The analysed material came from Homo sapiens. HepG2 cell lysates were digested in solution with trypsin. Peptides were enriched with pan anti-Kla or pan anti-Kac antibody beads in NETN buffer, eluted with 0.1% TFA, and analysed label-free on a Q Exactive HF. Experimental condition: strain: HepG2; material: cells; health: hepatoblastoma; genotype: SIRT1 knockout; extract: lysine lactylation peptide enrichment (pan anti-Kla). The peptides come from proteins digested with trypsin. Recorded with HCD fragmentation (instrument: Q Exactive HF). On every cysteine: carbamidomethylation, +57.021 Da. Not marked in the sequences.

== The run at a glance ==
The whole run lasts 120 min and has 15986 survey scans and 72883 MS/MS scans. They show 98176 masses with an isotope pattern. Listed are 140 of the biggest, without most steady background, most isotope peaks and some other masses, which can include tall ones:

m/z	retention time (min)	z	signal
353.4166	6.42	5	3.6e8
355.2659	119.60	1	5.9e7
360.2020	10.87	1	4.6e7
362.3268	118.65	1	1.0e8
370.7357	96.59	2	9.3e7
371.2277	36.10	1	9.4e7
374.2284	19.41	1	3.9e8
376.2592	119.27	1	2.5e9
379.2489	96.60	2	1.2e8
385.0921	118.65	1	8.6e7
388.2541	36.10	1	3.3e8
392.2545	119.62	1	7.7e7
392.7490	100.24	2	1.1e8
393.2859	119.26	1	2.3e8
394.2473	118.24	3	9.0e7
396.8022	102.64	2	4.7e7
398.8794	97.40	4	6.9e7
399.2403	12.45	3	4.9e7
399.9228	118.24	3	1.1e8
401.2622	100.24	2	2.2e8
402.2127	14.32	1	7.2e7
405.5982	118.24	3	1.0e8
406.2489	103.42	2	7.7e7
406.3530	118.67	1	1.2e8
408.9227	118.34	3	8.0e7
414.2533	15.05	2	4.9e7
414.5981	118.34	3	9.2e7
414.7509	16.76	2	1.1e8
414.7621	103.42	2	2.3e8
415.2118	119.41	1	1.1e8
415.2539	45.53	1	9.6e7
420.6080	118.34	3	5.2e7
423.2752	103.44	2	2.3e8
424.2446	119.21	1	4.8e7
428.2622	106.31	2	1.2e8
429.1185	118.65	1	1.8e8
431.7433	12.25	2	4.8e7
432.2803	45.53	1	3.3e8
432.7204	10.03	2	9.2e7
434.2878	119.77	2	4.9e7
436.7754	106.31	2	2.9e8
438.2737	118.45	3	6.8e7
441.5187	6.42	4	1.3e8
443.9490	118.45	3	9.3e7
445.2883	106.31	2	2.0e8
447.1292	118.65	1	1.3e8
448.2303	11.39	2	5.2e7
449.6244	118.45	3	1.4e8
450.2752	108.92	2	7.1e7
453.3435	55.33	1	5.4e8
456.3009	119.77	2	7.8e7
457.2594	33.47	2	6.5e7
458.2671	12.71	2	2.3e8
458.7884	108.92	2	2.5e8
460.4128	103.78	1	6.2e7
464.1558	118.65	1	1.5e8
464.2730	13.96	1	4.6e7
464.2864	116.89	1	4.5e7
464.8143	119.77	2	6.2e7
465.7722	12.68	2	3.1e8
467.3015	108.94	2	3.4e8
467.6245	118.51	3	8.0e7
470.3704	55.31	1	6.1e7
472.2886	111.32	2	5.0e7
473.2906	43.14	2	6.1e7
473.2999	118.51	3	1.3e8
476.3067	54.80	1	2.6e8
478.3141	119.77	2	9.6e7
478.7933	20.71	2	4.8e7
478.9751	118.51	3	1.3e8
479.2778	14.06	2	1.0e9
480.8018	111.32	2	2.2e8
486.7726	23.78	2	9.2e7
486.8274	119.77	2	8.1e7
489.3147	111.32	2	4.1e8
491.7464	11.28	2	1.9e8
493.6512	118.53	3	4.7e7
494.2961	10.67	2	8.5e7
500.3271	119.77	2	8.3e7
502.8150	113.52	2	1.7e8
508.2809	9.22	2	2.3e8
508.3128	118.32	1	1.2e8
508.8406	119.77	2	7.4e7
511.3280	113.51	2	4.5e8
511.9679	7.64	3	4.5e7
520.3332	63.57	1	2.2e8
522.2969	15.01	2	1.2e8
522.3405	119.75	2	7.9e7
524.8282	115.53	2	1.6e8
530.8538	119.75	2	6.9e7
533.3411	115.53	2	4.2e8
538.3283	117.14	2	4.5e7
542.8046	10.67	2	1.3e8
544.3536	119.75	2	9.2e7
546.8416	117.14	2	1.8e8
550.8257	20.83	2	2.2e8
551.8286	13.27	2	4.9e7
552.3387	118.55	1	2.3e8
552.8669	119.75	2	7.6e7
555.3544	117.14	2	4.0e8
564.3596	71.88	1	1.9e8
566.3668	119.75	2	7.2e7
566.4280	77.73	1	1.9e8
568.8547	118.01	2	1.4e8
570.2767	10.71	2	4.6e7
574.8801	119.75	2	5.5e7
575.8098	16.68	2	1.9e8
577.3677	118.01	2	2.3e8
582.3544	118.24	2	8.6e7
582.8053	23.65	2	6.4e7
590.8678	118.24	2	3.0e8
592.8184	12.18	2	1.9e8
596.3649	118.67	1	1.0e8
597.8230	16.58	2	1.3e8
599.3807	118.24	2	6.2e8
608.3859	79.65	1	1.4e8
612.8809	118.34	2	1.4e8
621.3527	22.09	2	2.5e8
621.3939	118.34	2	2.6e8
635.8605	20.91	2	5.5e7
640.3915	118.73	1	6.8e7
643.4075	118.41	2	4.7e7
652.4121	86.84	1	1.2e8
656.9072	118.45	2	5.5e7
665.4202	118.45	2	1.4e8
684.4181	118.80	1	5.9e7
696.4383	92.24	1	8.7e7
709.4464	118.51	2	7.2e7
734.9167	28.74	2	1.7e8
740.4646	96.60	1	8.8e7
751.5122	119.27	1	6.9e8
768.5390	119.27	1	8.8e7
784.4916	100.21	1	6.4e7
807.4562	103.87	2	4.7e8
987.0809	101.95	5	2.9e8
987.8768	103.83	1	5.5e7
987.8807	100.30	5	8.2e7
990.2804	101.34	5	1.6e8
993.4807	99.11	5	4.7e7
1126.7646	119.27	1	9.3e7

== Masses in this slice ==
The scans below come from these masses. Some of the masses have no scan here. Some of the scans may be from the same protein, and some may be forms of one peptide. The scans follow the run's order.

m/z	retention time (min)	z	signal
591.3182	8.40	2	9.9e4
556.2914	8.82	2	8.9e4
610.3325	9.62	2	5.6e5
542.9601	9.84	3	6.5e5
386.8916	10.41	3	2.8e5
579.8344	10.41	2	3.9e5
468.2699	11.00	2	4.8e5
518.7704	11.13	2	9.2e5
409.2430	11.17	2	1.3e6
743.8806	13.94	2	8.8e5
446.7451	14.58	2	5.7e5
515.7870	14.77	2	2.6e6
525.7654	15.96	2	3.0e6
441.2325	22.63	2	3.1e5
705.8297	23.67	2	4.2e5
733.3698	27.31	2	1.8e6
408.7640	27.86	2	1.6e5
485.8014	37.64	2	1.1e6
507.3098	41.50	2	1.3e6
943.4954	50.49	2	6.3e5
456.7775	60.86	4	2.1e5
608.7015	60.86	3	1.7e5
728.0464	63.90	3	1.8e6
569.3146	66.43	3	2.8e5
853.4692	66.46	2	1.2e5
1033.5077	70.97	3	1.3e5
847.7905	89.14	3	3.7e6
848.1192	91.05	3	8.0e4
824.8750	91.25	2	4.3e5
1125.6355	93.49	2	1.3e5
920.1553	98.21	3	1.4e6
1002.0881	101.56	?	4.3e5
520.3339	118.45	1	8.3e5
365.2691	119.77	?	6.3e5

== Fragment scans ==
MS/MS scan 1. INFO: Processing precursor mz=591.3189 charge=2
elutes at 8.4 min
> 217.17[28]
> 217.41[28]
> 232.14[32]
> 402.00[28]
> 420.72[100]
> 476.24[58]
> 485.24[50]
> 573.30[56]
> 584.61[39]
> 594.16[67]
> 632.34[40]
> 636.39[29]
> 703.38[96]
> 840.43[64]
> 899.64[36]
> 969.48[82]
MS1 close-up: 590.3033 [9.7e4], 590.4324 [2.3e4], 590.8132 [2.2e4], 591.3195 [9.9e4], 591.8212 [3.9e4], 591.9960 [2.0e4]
Fragment assignments:
y6++	420.72
y7-H2O++	476.24
y7++	485.24
y4+	632.34
y5+	703.38
y6+	840.43
y7+	969.48
Possible identities:
#1 IVEHAEK(lac)QR (confidence 85%)

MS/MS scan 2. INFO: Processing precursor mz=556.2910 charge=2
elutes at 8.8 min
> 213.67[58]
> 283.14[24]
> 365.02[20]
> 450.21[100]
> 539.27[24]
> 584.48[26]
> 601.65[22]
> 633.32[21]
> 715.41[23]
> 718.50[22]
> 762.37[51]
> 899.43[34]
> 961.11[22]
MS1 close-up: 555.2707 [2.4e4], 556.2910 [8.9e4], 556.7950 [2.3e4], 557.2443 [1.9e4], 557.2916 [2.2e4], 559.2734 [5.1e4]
Fragment assignments:
y6++	450.21
y4+	633.32
y5+	762.37
y6+	899.43
Possible identities:
#1 VLHEEEK(lac)R (confidence 35%)

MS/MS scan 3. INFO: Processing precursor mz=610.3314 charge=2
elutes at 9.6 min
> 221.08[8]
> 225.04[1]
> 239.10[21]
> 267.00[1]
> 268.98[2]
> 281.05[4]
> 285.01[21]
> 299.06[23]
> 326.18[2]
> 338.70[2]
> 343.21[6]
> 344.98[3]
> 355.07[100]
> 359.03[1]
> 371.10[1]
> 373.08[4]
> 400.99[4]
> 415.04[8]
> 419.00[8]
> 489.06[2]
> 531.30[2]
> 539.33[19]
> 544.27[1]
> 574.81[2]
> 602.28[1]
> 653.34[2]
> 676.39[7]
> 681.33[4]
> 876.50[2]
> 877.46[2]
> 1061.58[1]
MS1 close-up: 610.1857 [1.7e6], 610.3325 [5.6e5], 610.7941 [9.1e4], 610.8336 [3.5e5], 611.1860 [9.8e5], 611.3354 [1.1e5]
Fragment assignments:
y3-NH3+	326.18
y6++	338.70
y3+	343.21
y10++	531.30
y5+	539.33
b6+	544.27
y11++	574.81
a7+	653.34
y6+	676.39
b7+	681.33
y7+	876.50
b9+	877.46
y10+	1061.58
Possible identities:
#1 ASGGAK(lac)HPVPAR (confidence 75%)

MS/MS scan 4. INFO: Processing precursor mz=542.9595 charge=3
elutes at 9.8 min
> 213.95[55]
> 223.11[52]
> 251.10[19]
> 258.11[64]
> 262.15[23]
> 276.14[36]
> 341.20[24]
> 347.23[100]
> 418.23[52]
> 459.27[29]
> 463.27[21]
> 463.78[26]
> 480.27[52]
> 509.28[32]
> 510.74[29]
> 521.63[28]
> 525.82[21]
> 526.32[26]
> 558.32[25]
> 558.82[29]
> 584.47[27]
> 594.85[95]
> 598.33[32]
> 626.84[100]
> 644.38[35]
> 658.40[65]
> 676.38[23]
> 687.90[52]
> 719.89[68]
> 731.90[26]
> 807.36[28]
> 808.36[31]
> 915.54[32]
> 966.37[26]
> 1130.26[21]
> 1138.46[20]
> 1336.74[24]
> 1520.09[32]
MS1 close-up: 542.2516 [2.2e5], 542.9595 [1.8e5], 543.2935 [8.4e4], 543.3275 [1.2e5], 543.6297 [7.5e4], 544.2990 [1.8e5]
Fragment assignments:
b3-H2O+	258.11
y2+	347.23
y8++	480.27
y13+++	509.28
precursor-CH4SO+++	521.63
y9-CH4SO++	526.32
y9++	558.32
y9++ 13C	558.82
y10-CH4SO++	594.85
y10++	626.84
y11-CH4SO++	644.38
y11++	676.38
y12-CH4SO++	687.90
y12++	719.89
Possible identities:
#1 TSSVHRPPAM(ox)TVKK(lac) (confidence 20%)
#2 TSSVHRPPAM(ox)TVK(lac)K (confidence 15%)
These differ only in where the modification sits.

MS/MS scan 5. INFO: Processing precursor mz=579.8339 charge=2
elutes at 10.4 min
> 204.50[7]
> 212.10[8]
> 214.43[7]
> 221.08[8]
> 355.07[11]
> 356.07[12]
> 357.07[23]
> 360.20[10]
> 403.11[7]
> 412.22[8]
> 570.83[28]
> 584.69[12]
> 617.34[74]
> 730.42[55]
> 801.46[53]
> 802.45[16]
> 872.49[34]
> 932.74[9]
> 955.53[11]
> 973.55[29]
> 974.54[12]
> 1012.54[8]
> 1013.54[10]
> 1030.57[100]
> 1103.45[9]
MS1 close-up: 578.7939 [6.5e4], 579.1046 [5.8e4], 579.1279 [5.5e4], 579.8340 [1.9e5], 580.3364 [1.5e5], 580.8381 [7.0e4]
Fragment assignments:
y3+	360.20
b5-NH3+	412.22
precursor-H2O++	570.83
y5+	617.34
y6+	730.42
y7+	801.46
y8+	872.49
y9-H2O+	955.53
y9+	973.55
y10-NH3+	1013.54
y10+	1030.57
Possible identities:
#1 KGTAALGK(lac)ANR (confidence 90%)

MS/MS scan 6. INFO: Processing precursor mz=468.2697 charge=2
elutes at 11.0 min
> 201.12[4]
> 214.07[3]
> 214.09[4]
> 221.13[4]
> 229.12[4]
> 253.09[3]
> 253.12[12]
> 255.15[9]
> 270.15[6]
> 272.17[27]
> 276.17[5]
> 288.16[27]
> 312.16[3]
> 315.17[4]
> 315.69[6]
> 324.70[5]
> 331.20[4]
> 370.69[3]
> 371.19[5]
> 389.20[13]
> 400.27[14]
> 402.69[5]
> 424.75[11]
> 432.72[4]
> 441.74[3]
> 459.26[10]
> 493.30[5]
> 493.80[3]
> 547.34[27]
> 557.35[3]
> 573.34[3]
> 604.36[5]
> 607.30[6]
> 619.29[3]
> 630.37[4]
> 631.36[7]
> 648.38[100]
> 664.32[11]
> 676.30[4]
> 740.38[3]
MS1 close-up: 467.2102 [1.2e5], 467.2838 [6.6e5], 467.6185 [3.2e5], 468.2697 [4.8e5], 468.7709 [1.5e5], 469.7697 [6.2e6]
Fragment assignments:
y2-NH3+	255.15
b2-H2O+	270.15
y2+	272.17
int. FK	276.17
b2+	288.16
y5-H2O++	315.69
y5++	324.70
b3-H2O+	371.19
b3+	389.20
y3+	400.27
y6++	424.75
precursor-H2O++	459.26
y4+	547.34
y5-H2O+	630.37
y5-NH3+	631.36
y5+	648.38
Possible identities:
#1 SK(lac)TFKPR (confidence 90%)

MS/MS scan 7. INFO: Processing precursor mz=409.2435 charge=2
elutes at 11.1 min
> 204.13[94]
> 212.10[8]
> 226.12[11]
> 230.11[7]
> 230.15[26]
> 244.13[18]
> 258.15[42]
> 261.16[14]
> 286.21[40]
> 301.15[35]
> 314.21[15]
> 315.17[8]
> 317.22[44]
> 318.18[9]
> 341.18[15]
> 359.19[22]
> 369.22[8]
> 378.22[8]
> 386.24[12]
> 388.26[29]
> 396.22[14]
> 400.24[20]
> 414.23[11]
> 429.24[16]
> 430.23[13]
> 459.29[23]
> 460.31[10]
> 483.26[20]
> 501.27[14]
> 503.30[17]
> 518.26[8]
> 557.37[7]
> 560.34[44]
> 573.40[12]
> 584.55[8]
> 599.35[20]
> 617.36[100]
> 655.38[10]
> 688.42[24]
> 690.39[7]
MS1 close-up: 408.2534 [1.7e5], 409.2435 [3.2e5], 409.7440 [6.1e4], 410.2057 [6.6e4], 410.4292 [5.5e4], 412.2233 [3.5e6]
Fragment assignments:
y2+	204.13
int. GTA-H2O	212.10
int. GTA	230.11
y5++	230.15
int. TAA	244.13
b2+	258.15
int. GTAA	301.15
y3+	317.22
b3-H2O+	341.18
b3+	359.19
y4+	388.26
precursor-H2O++	400.24
b4+	430.23
y5+	459.29
b5-H2O+	483.26
b5+	501.27
y6+	560.34
y7-H2O+	599.35
y7+	617.36
Possible identities:
#1 K(lac)GTAALGK (confidence 90%)

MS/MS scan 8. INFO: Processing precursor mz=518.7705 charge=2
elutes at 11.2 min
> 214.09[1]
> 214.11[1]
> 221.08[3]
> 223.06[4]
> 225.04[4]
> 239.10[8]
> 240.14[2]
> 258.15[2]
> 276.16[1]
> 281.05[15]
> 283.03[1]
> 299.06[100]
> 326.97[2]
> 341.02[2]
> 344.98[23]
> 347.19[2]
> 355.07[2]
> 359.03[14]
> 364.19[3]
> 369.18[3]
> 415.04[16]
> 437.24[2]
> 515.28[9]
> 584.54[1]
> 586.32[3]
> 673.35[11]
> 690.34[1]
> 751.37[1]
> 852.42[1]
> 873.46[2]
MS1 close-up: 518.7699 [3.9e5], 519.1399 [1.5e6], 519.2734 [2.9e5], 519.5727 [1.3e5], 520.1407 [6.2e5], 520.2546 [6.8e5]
Fragment assignments:
y5++	258.15
y2+	276.16
y3+	347.19
b2+	364.19
y8++	437.24
y5+	515.28
y6+	586.32
y7+	673.35
y8+	873.46
Possible identities:
#1 YK(lac)SAPAAEK (confidence 40%)

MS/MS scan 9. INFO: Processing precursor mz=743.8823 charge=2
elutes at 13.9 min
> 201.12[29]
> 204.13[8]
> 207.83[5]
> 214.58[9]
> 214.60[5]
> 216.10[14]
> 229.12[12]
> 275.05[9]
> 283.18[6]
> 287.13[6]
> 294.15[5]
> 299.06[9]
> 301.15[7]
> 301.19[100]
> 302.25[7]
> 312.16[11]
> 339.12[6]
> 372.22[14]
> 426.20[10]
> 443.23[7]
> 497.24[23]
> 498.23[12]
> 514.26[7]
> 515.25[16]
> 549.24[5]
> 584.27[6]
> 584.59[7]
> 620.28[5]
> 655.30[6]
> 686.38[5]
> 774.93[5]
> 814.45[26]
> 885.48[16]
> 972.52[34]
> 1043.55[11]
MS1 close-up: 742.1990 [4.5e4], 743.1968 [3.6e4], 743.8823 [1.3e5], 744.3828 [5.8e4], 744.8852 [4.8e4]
Fragment assignments:
a2+	201.12
y2+	204.13
int. TN	216.10
b2+	229.12
y3-H2O+	283.18
int. TNA	287.13
int. ASAA	301.15
y3+	301.19
b3-H2O+	312.16
y4+	372.22
b4-H2O+	426.20
int. AGNK(lac)	443.23
b5-H2O+	497.24
b5+	515.25
b6-H2O+	584.27
b7-H2O+	655.30
y6+	686.38
y8+	814.45
y9+	885.48
y10+	972.52
y11+	1043.55
Possible identities:
#1 EVTNASAAGNK(lac)APGK (confidence 90%)

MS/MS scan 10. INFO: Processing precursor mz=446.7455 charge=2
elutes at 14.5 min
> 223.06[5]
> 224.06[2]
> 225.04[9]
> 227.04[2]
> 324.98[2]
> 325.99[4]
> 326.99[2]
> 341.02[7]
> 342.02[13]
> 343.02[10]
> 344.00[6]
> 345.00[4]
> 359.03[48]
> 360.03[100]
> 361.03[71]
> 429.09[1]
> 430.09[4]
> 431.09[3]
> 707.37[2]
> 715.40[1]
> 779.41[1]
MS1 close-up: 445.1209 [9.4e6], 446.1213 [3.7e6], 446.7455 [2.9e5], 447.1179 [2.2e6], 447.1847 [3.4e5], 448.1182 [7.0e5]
Fragment assignments: none made
Possible identities: no confident match

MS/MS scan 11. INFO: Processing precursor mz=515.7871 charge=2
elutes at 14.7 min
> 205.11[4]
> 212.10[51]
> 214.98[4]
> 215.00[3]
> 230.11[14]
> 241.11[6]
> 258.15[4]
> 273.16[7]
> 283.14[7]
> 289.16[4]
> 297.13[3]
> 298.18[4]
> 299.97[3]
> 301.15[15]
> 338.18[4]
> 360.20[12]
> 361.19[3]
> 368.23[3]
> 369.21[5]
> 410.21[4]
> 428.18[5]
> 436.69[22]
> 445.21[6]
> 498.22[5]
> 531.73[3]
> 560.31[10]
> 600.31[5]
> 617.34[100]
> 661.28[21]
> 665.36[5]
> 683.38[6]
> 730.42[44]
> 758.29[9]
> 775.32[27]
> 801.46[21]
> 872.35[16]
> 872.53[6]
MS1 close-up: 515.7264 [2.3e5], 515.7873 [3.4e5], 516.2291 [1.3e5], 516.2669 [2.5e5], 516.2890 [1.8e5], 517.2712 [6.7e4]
Against scan 5, this peptide measures about 128.09 Da lighter. Shared peaks include that scan's y3+, y5+, y6+ and y7+.
Fragment assignments:
b3-H2O+	212.10
b3+	230.11
int. GK(lac)	258.15
a4+	273.16
b4-H2O+	283.14
y2+	289.16
b4+	301.15
y3+	360.20
y4+	560.31
y5-NH3+	600.31
y5+	617.34
y6+	730.42
y7+	801.46
Possible identities:
#1 GTAALGK(lac)ANR (confidence 90%)

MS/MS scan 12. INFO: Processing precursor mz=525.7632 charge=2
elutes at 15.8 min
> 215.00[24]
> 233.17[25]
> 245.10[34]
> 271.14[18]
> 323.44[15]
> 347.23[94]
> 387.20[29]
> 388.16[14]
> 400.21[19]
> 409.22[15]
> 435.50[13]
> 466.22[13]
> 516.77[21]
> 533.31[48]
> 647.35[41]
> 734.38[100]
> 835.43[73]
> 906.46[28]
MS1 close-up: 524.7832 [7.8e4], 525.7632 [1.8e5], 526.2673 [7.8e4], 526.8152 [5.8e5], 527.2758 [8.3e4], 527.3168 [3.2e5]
Fragment assignments:
y2+	347.23
int. WK(lac)	387.20
int. SNW	388.16
y6-H2O++	409.22
y3+	533.31
y4+	647.35
y5+	734.38
y6+	835.43
y7+	906.46
Possible identities:
#1 GSATSNWK(lac)K (confidence 45%)
#2 GSATSNWKK(lac) (confidence 25%)
These differ only in where the modification sits.

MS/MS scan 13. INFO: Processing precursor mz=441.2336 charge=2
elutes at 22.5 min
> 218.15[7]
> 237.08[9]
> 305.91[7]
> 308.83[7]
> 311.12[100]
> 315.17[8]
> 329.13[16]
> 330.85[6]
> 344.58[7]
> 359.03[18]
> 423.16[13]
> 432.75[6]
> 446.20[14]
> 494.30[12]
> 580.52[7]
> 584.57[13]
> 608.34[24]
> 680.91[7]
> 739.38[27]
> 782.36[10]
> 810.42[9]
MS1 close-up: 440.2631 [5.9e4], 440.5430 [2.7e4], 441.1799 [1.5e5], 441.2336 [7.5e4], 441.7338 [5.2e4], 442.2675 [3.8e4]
Fragment assignments:
int. MNK(lac)	446.20
y3+	494.30
y4+	608.34
y5+	739.38
y6+	810.42
Possible identities:
#1 AAMNK(lac)FK (confidence 75%)
#2 AAMNKFK(lac) (confidence 15%)
These differ only in where the modification sits.

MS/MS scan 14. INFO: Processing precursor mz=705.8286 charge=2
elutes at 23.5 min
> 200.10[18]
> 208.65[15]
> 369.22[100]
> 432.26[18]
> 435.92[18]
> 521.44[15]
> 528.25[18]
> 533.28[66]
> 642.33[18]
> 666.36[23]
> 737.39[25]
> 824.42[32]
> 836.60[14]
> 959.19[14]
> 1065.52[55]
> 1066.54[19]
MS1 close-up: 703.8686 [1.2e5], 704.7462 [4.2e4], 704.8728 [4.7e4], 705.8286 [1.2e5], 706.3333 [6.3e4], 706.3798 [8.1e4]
Fragment assignments:
y3+	432.26
y10++	533.28
y5+	666.36
y6+	737.39
y7+	824.42
y10+	1065.52
Possible identities:
#1 ESEPGSSASFGK(lac)R (confidence 40%)

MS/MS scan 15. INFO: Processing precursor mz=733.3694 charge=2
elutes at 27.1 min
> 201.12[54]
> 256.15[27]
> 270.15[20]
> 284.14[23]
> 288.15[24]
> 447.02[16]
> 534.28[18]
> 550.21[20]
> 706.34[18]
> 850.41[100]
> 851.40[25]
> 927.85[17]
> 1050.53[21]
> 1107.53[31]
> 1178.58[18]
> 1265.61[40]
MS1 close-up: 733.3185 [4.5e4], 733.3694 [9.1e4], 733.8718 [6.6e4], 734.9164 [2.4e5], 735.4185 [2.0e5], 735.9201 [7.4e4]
Fragment assignments:
b2+	201.12
b3-H2O+	270.15
b3+	288.15
y6+	706.34
y8+	850.41
y9+	1050.53
y10+	1107.53
y11+	1178.58
y12+	1265.61
Possible identities:
#1 TVSAGK(lac)GSATSNWK (confidence 40%)

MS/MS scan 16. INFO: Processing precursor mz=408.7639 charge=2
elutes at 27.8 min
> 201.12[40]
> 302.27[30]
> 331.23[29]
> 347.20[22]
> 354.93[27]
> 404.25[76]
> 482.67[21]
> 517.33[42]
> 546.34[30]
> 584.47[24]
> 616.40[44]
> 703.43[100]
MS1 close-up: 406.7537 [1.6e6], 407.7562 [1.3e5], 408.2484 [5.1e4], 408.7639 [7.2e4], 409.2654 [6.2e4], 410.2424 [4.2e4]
Fragment assignments:
b2+	201.12
y3+	404.25
y4+	517.33
y5+	616.40
y6+	703.43
Possible identities:
#1 ISVIK(lac)GK (confidence 80%)
#2 ISVIKGK(lac) (confidence 10%)
These differ only in where the modification sits.

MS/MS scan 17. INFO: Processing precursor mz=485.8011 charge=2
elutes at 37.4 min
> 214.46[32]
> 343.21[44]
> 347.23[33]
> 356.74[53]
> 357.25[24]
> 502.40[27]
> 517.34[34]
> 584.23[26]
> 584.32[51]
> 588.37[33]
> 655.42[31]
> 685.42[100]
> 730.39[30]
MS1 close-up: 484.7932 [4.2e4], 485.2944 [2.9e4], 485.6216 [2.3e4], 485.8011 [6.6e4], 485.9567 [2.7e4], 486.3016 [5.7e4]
Fragment assignments:
y6++	343.21
y2+	347.23
y4+	517.34
y5+	588.37
y6+	685.42
Possible identities:
#1 LATPAGLK(lac)K (confidence 70%)
#2 LATPAGLKK(lac) (confidence 20%)
These differ only in where the modification sits.

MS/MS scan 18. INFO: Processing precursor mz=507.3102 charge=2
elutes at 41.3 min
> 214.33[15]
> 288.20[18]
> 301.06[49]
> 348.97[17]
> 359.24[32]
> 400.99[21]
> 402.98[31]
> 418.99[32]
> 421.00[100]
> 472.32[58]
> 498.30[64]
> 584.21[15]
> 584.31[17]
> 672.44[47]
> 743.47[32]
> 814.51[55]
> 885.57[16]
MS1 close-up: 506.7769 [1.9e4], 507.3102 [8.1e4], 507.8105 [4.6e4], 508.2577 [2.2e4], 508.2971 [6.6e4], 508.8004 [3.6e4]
Fragment assignments:
y2+	288.20
y3+	359.24
y4+	472.32
precursor-H2O++	498.30
y5+	672.44
y6+	743.47
y7+	814.51
Possible identities:
#1 QAAAK(lac)LALR (confidence 75%)

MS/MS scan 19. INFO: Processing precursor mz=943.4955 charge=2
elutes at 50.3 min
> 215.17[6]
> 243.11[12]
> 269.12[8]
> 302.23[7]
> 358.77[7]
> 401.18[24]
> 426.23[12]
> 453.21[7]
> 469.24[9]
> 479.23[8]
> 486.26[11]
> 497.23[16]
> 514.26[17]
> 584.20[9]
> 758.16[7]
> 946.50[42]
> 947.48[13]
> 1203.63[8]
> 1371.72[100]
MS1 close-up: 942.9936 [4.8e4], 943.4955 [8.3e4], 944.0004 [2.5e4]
Fragment assignments:
int. QN	243.11
b3-H2O+	269.12
b4+	401.18
int. PAGK(lac)	426.23
a5+	486.26
b5-NH3+	497.23
b5+	514.26
y9+	946.50
y11+	1203.63
y13+	1371.72
Possible identities:
#1 GTQNIPAGK(lac)PSLQTSSAR as its M+1 isotope (confidence 40%)

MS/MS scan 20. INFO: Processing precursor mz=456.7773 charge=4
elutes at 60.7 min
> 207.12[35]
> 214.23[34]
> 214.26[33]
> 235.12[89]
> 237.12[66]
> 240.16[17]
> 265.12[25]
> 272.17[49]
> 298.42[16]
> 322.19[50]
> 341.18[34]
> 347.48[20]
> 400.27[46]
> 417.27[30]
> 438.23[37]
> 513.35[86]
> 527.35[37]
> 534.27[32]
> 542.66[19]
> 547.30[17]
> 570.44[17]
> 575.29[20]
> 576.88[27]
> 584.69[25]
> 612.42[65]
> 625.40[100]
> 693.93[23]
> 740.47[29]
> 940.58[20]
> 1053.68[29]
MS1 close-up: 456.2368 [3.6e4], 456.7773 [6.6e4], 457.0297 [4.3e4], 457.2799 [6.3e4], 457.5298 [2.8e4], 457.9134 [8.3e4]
Fragment assignments:
int. PH-CO	207.12
int. PH	235.12
y2+	272.17
b4+	341.18
y3+	400.27
y10+++	417.27
b5+	438.23
y4+	513.35
y8++	527.35
y14+++	542.66
a6+	547.30
b6+	575.29
y9++	576.88
y5+	612.42
y10++	625.40
y11++	693.93
y6+	740.47
y7+	940.58
y8+	1053.68
Possible identities:
#1 PTAAPHPVLK(lac)QVIKPR (confidence 90%)

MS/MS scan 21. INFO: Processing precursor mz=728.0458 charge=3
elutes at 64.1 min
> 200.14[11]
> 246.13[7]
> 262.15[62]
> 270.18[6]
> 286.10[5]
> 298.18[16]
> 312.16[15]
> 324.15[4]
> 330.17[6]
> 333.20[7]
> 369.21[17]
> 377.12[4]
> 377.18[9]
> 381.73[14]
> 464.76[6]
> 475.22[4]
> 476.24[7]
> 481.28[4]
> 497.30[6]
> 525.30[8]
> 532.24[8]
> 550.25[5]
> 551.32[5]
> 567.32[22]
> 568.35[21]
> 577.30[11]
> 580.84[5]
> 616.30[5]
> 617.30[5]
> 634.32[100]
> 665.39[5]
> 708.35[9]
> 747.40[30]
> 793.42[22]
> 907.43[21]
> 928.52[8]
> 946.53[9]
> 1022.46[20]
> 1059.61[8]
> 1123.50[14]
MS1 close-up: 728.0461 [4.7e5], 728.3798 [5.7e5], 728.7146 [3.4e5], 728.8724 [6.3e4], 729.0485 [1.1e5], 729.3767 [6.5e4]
Fragment assignments:
b2+	200.14
y2+	262.15
int. PK(lac)-CO	270.18
int. PK(lac)	298.18
int. LTD-H2O	312.16
int. LTD	330.17
b6++	333.20
int. PK(lac)A	369.21
y3+	377.18
b7++	381.73
b9-H2O++	464.76
y4+	476.24
b4+	497.30
b5-NH3+	551.32
b5+	568.35
y5+	577.30
b11++	580.84
y6-H2O+	616.30
y6-NH3+	617.30
y6+	634.32
b6+	665.39
y7+	747.40
y8+	907.43
b9-H2O+	928.52
b9+	946.53
y9+	1022.46
b10+	1059.61
y10+	1123.50
Possible identities:
#1 AKPK(lac)APPPSLTDCIGTVDSR (confidence 70%)
#2 AK(lac)PKAPPPSLTDCIGTVDSR (confidence 15%)
These differ only in where the modification sits.

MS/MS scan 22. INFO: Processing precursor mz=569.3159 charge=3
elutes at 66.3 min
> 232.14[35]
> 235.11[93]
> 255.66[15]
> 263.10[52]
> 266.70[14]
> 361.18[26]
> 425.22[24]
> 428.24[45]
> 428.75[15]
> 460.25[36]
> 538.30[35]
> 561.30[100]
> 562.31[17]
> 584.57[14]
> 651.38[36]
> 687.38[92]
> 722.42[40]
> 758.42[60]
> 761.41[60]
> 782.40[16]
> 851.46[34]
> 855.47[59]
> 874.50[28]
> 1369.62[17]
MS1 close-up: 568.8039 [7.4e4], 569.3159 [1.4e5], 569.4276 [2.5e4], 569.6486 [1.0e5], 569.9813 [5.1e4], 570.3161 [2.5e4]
Fragment assignments:
y3+	361.18
b3+	425.22
y9++	428.24
y4+	460.25
b4+	538.30
b5+	651.38
y7+	687.38
b6+	722.42
y8+	758.42
b7+	851.46
y9+	855.47
Possible identities:
#1 HSK(lac)LLAEPAGGLVGER (confidence 90%)

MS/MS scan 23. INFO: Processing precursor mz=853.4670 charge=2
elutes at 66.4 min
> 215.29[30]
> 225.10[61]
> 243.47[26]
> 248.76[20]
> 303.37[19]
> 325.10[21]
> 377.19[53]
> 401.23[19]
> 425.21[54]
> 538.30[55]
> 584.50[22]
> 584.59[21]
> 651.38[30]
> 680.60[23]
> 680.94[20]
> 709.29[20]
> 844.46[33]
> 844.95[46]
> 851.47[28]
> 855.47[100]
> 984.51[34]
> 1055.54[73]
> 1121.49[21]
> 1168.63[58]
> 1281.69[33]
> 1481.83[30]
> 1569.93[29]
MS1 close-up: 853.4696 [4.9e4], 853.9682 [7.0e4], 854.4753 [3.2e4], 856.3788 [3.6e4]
Fragment assignments:
b2+	225.10
b3+	425.21
b4+	538.30
b5+	651.38
precursor-H2O++	844.46
precursor-NH3++	844.95
b7+	851.47
y9+	855.47
y10+	984.51
y11+	1055.54
y12+	1168.63
y14+	1481.83
Possible identities:
#1 HSK(lac)LLAEPAGGLVGER (confidence 40%)

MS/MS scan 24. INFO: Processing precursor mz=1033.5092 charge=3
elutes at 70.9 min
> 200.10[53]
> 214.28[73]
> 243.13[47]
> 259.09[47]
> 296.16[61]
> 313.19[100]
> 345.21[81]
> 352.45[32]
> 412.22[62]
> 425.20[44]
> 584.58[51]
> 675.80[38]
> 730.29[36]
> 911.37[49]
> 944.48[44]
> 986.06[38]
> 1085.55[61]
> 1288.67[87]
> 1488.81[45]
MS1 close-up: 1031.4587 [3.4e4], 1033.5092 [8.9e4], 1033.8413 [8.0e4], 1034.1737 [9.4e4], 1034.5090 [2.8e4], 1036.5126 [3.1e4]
Fragment assignments:
b2+	200.10
int. IE	243.13
int. EE	259.09
b3-NH3+	296.16
b3+	313.19
y3+	345.21
int. PNK(lac)	412.22
b4-NH3+	425.20
b9-H2O+	911.37
y11+	1288.67
y13+	1488.81
Possible identities:
#1 QAIEEEGGDPDNIELTVSTDTPNK(lac)KPTK (confidence 20%)
#2 QAIEEEGGDPDNIELTVSTDTPNKK(lac)PTK (confidence 15%)
These differ only in where the modification sits.

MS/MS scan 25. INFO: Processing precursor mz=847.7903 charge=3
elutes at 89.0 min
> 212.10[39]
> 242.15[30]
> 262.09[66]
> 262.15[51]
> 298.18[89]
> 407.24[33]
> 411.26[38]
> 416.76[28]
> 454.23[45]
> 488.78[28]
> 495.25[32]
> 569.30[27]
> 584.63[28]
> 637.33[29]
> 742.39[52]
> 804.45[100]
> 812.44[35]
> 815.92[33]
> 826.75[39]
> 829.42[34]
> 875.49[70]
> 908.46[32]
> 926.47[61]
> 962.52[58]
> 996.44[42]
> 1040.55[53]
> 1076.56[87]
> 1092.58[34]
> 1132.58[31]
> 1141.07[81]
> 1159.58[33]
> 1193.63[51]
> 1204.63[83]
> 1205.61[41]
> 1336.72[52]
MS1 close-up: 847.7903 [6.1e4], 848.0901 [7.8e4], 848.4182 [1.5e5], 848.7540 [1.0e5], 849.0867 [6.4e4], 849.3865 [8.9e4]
Fragment assignments:
int. LQ	242.15
y2+	262.15
int. PK(lac)	298.18
b4+	407.24
int. PK(lac)L	411.26
b6-H2O+	637.33
b7+	742.39
y8+	804.45
y9+	875.49
b9-H2O+	908.46
b9+	926.47
y10+	962.52
y11+	1076.56
y12+	1204.63
b11-H2O+	1205.61
b12+	1336.72
Possible identities:
#1 GVLHTFSPSPK(lac)LQNSASATALVSR as its M+1 isotope (confidence 40%)

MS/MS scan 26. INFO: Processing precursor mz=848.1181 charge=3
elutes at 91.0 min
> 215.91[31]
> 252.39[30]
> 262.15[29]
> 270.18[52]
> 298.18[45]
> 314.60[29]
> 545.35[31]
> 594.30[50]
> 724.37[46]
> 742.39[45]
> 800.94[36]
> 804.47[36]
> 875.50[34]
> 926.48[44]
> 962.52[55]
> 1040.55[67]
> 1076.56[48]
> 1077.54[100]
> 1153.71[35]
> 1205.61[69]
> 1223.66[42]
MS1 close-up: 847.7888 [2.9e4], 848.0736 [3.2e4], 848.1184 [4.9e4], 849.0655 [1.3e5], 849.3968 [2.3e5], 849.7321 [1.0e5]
Fragment assignments:
y2+	262.15
b3+	270.18
int. PK(lac)	298.18
y5+	545.35
y12-H2O++	594.30
b7-H2O+	724.37
b7+	742.39
y8+	804.47
y9+	875.50
b9+	926.48
y10+	962.52
y11+	1077.54
y12+	1205.61
b11+	1223.66
Possible identities:
#1 GVLHTFSPSPK(lac)LQN(deam)SASATALVSR as its M+1 isotope (confidence 40%)

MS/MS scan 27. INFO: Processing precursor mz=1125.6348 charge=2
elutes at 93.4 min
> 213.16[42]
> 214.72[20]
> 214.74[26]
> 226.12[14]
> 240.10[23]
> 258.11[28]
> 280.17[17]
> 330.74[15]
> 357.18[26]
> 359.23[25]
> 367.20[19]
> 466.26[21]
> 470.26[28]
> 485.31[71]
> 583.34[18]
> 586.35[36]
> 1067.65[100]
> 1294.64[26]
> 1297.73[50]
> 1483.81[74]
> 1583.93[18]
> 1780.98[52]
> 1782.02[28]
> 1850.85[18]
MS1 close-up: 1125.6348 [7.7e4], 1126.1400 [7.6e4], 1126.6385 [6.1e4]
Fragment assignments:
b2+	213.16
int. QP	226.12
int. EQ-H2O	240.10
int. EQ	258.11
int. VEQ	357.18
b4+	470.26
y5+	485.31
int. PK(lac)LAT	583.34
y6+	586.35
y10+	1067.65
y12+	1297.73
y14+	1483.81
y17+	1780.98
Possible identities:
#1 IVEQPTVSVTEPK(lac)LATPAGLK (confidence 35%)

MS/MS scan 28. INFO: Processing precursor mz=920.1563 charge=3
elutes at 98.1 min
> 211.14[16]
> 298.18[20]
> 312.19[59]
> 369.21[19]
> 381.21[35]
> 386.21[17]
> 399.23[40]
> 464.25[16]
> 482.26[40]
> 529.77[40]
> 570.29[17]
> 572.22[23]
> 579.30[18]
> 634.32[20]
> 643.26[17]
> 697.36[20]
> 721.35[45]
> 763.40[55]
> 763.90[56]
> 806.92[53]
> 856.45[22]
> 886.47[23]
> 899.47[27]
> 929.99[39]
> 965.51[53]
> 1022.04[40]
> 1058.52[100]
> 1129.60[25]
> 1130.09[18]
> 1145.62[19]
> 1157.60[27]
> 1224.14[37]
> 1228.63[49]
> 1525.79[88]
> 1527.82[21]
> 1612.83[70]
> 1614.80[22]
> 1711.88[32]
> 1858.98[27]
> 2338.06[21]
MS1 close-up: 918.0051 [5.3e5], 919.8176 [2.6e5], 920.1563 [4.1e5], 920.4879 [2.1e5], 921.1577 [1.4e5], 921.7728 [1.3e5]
Fragment assignments:
int. PL	211.14
int. PLS	298.18
b3+	312.19
int. PSLA	369.21
b4-H2O+	381.21
b4+	399.23
b5-H2O+	482.26
y9++	529.77
y10-H2O++	570.29
y10++	579.30
y6+	634.32
b8-H2O+	697.36
y7+	721.35
y14++	763.40
y14++ 13C	763.90
y15++	806.92
y16++	856.45
b10+	899.47
y17++	929.99
y18++	965.51
y19++	1022.04
y9+	1058.52
y22++	1129.60
b12+	1145.62
y10+	1157.60
y11+	1228.63
y14+	1525.79
y15+	1612.83
y16+	1711.88
y17+	1858.98
Possible identities:
#1 TPLSTGGTLAFVSPSLAVHK(lac)SSSAVDR as its M+1 isotope (confidence 90%)

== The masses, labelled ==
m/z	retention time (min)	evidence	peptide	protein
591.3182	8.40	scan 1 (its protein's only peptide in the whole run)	IVEHAEK(lac)QR	EFL1 (rests on one peptide)
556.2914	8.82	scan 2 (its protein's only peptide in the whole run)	VLHEEEK(lac)R (only a guess)	GPS2, if the peptide is right (rests on one peptide)
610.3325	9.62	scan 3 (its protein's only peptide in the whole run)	ASGGAK(lac)HPVPAR (uncertain)	RBM15B, if the peptide is right (rests on one peptide)
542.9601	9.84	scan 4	TSSVHRPPAM(ox)TVKK(lac) (only a guess)	POLD3, if the peptide is right
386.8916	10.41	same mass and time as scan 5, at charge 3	KGTAALGK(lac)ANR	POLD3
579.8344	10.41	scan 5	KGTAALGK(lac)ANR	POLD3
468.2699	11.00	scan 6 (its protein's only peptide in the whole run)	SK(lac)TFKPR	PRDM10 (rests on one peptide)
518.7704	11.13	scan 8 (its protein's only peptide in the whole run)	YK(lac)SAPAAEK (only a guess)	GATAD1, if the peptide is right (rests on one peptide)
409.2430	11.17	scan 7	K(lac)GTAALGK	POLD3
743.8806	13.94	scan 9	EVTNASAAGNK(lac)APGK	POLD3
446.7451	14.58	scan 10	unlabelled	-
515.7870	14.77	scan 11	GTAALGK(lac)ANR	POLD3
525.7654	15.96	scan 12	GSATSNWK(lac)K (only a guess)	GATAD2A, if the peptide is right
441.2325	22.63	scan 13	AAMNK(lac)FK (site uncertain)	POLD3
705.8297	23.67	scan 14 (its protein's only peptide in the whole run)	ESEPGSSASFGK(lac)R (only a guess)	RNGTT, if the peptide is right (rests on one peptide)
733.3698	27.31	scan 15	TVSAGK(lac)GSATSNWK (only a guess)	GATAD2A, if the peptide is right
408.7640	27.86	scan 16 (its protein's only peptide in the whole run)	ISVIK(lac)GK (site uncertain)	JRKL (rests on one peptide)
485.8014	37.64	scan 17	LATPAGLK(lac)K (site uncertain)	POLD3
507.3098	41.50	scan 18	QAAAK(lac)LALR (uncertain)	GATAD2A (or a close relative), if the peptide is right
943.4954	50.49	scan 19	GTQNIPAGK(lac)PSLQTSSAR as its M+1 isotope (only a guess)	GATAD2A, if the peptide is right
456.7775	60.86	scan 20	PTAAPHPVLK(lac)QVIKPR	GATAD2A
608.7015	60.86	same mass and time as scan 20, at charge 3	PTAAPHPVLK(lac)QVIKPR	GATAD2A
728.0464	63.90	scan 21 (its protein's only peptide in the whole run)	AKPK(lac)APPPSLTDCIGTVDSR (site uncertain)	CHMP5 (rests on one peptide)
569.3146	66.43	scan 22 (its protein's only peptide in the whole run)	HSK(lac)LLAEPAGGLVGER	ITPK1 (rests on one peptide)
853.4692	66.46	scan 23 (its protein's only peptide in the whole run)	HSK(lac)LLAEPAGGLVGER (only a guess)	ITPK1, if the peptide is right (rests on one peptide)
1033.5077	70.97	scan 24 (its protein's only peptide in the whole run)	QAIEEEGGDPDNIELTVSTDTPNK(lac)KPTK (only a guess)	SLTM, if the peptide is right (rests on one peptide)
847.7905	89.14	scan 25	GVLHTFSPSPK(lac)LQNSASATALVSR as its M+1 isotope (only a guess)	GATAD2A, if the peptide is right
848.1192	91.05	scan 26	GVLHTFSPSPK(lac)LQN(deam)SASATALVSR as its M+1 isotope (only a guess)	GATAD2A, if the peptide is right
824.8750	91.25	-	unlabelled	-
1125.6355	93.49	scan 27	IVEQPTVSVTEPK(lac)LATPAGLK (only a guess)	POLD3, if the peptide is right
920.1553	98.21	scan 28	TPLSTGGTLAFVSPSLAVHK(lac)SSSAVDR as its M+1 isotope	GATAD2A
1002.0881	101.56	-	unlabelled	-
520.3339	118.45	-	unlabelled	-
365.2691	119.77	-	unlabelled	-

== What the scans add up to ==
- Scans 5, 7, 9, 11, 13 and 17: 6 peptides of DNA polymerase delta subunit 3 (POLD3, Q15054). These scans cover residues 217-231, 242-248, 275-283 and 445-455 of its 466 residues. Scans 4 and 27 may belong here too.
- Scans 20 and 28: 2 peptides of Transcriptional repressor p66-alpha (GATAD2A, Q86YP4). These scans cover residues 490-505 and 586-612 of its 633 residues. Scans 12, 15, 18, 19, 25 and 26 may belong here too.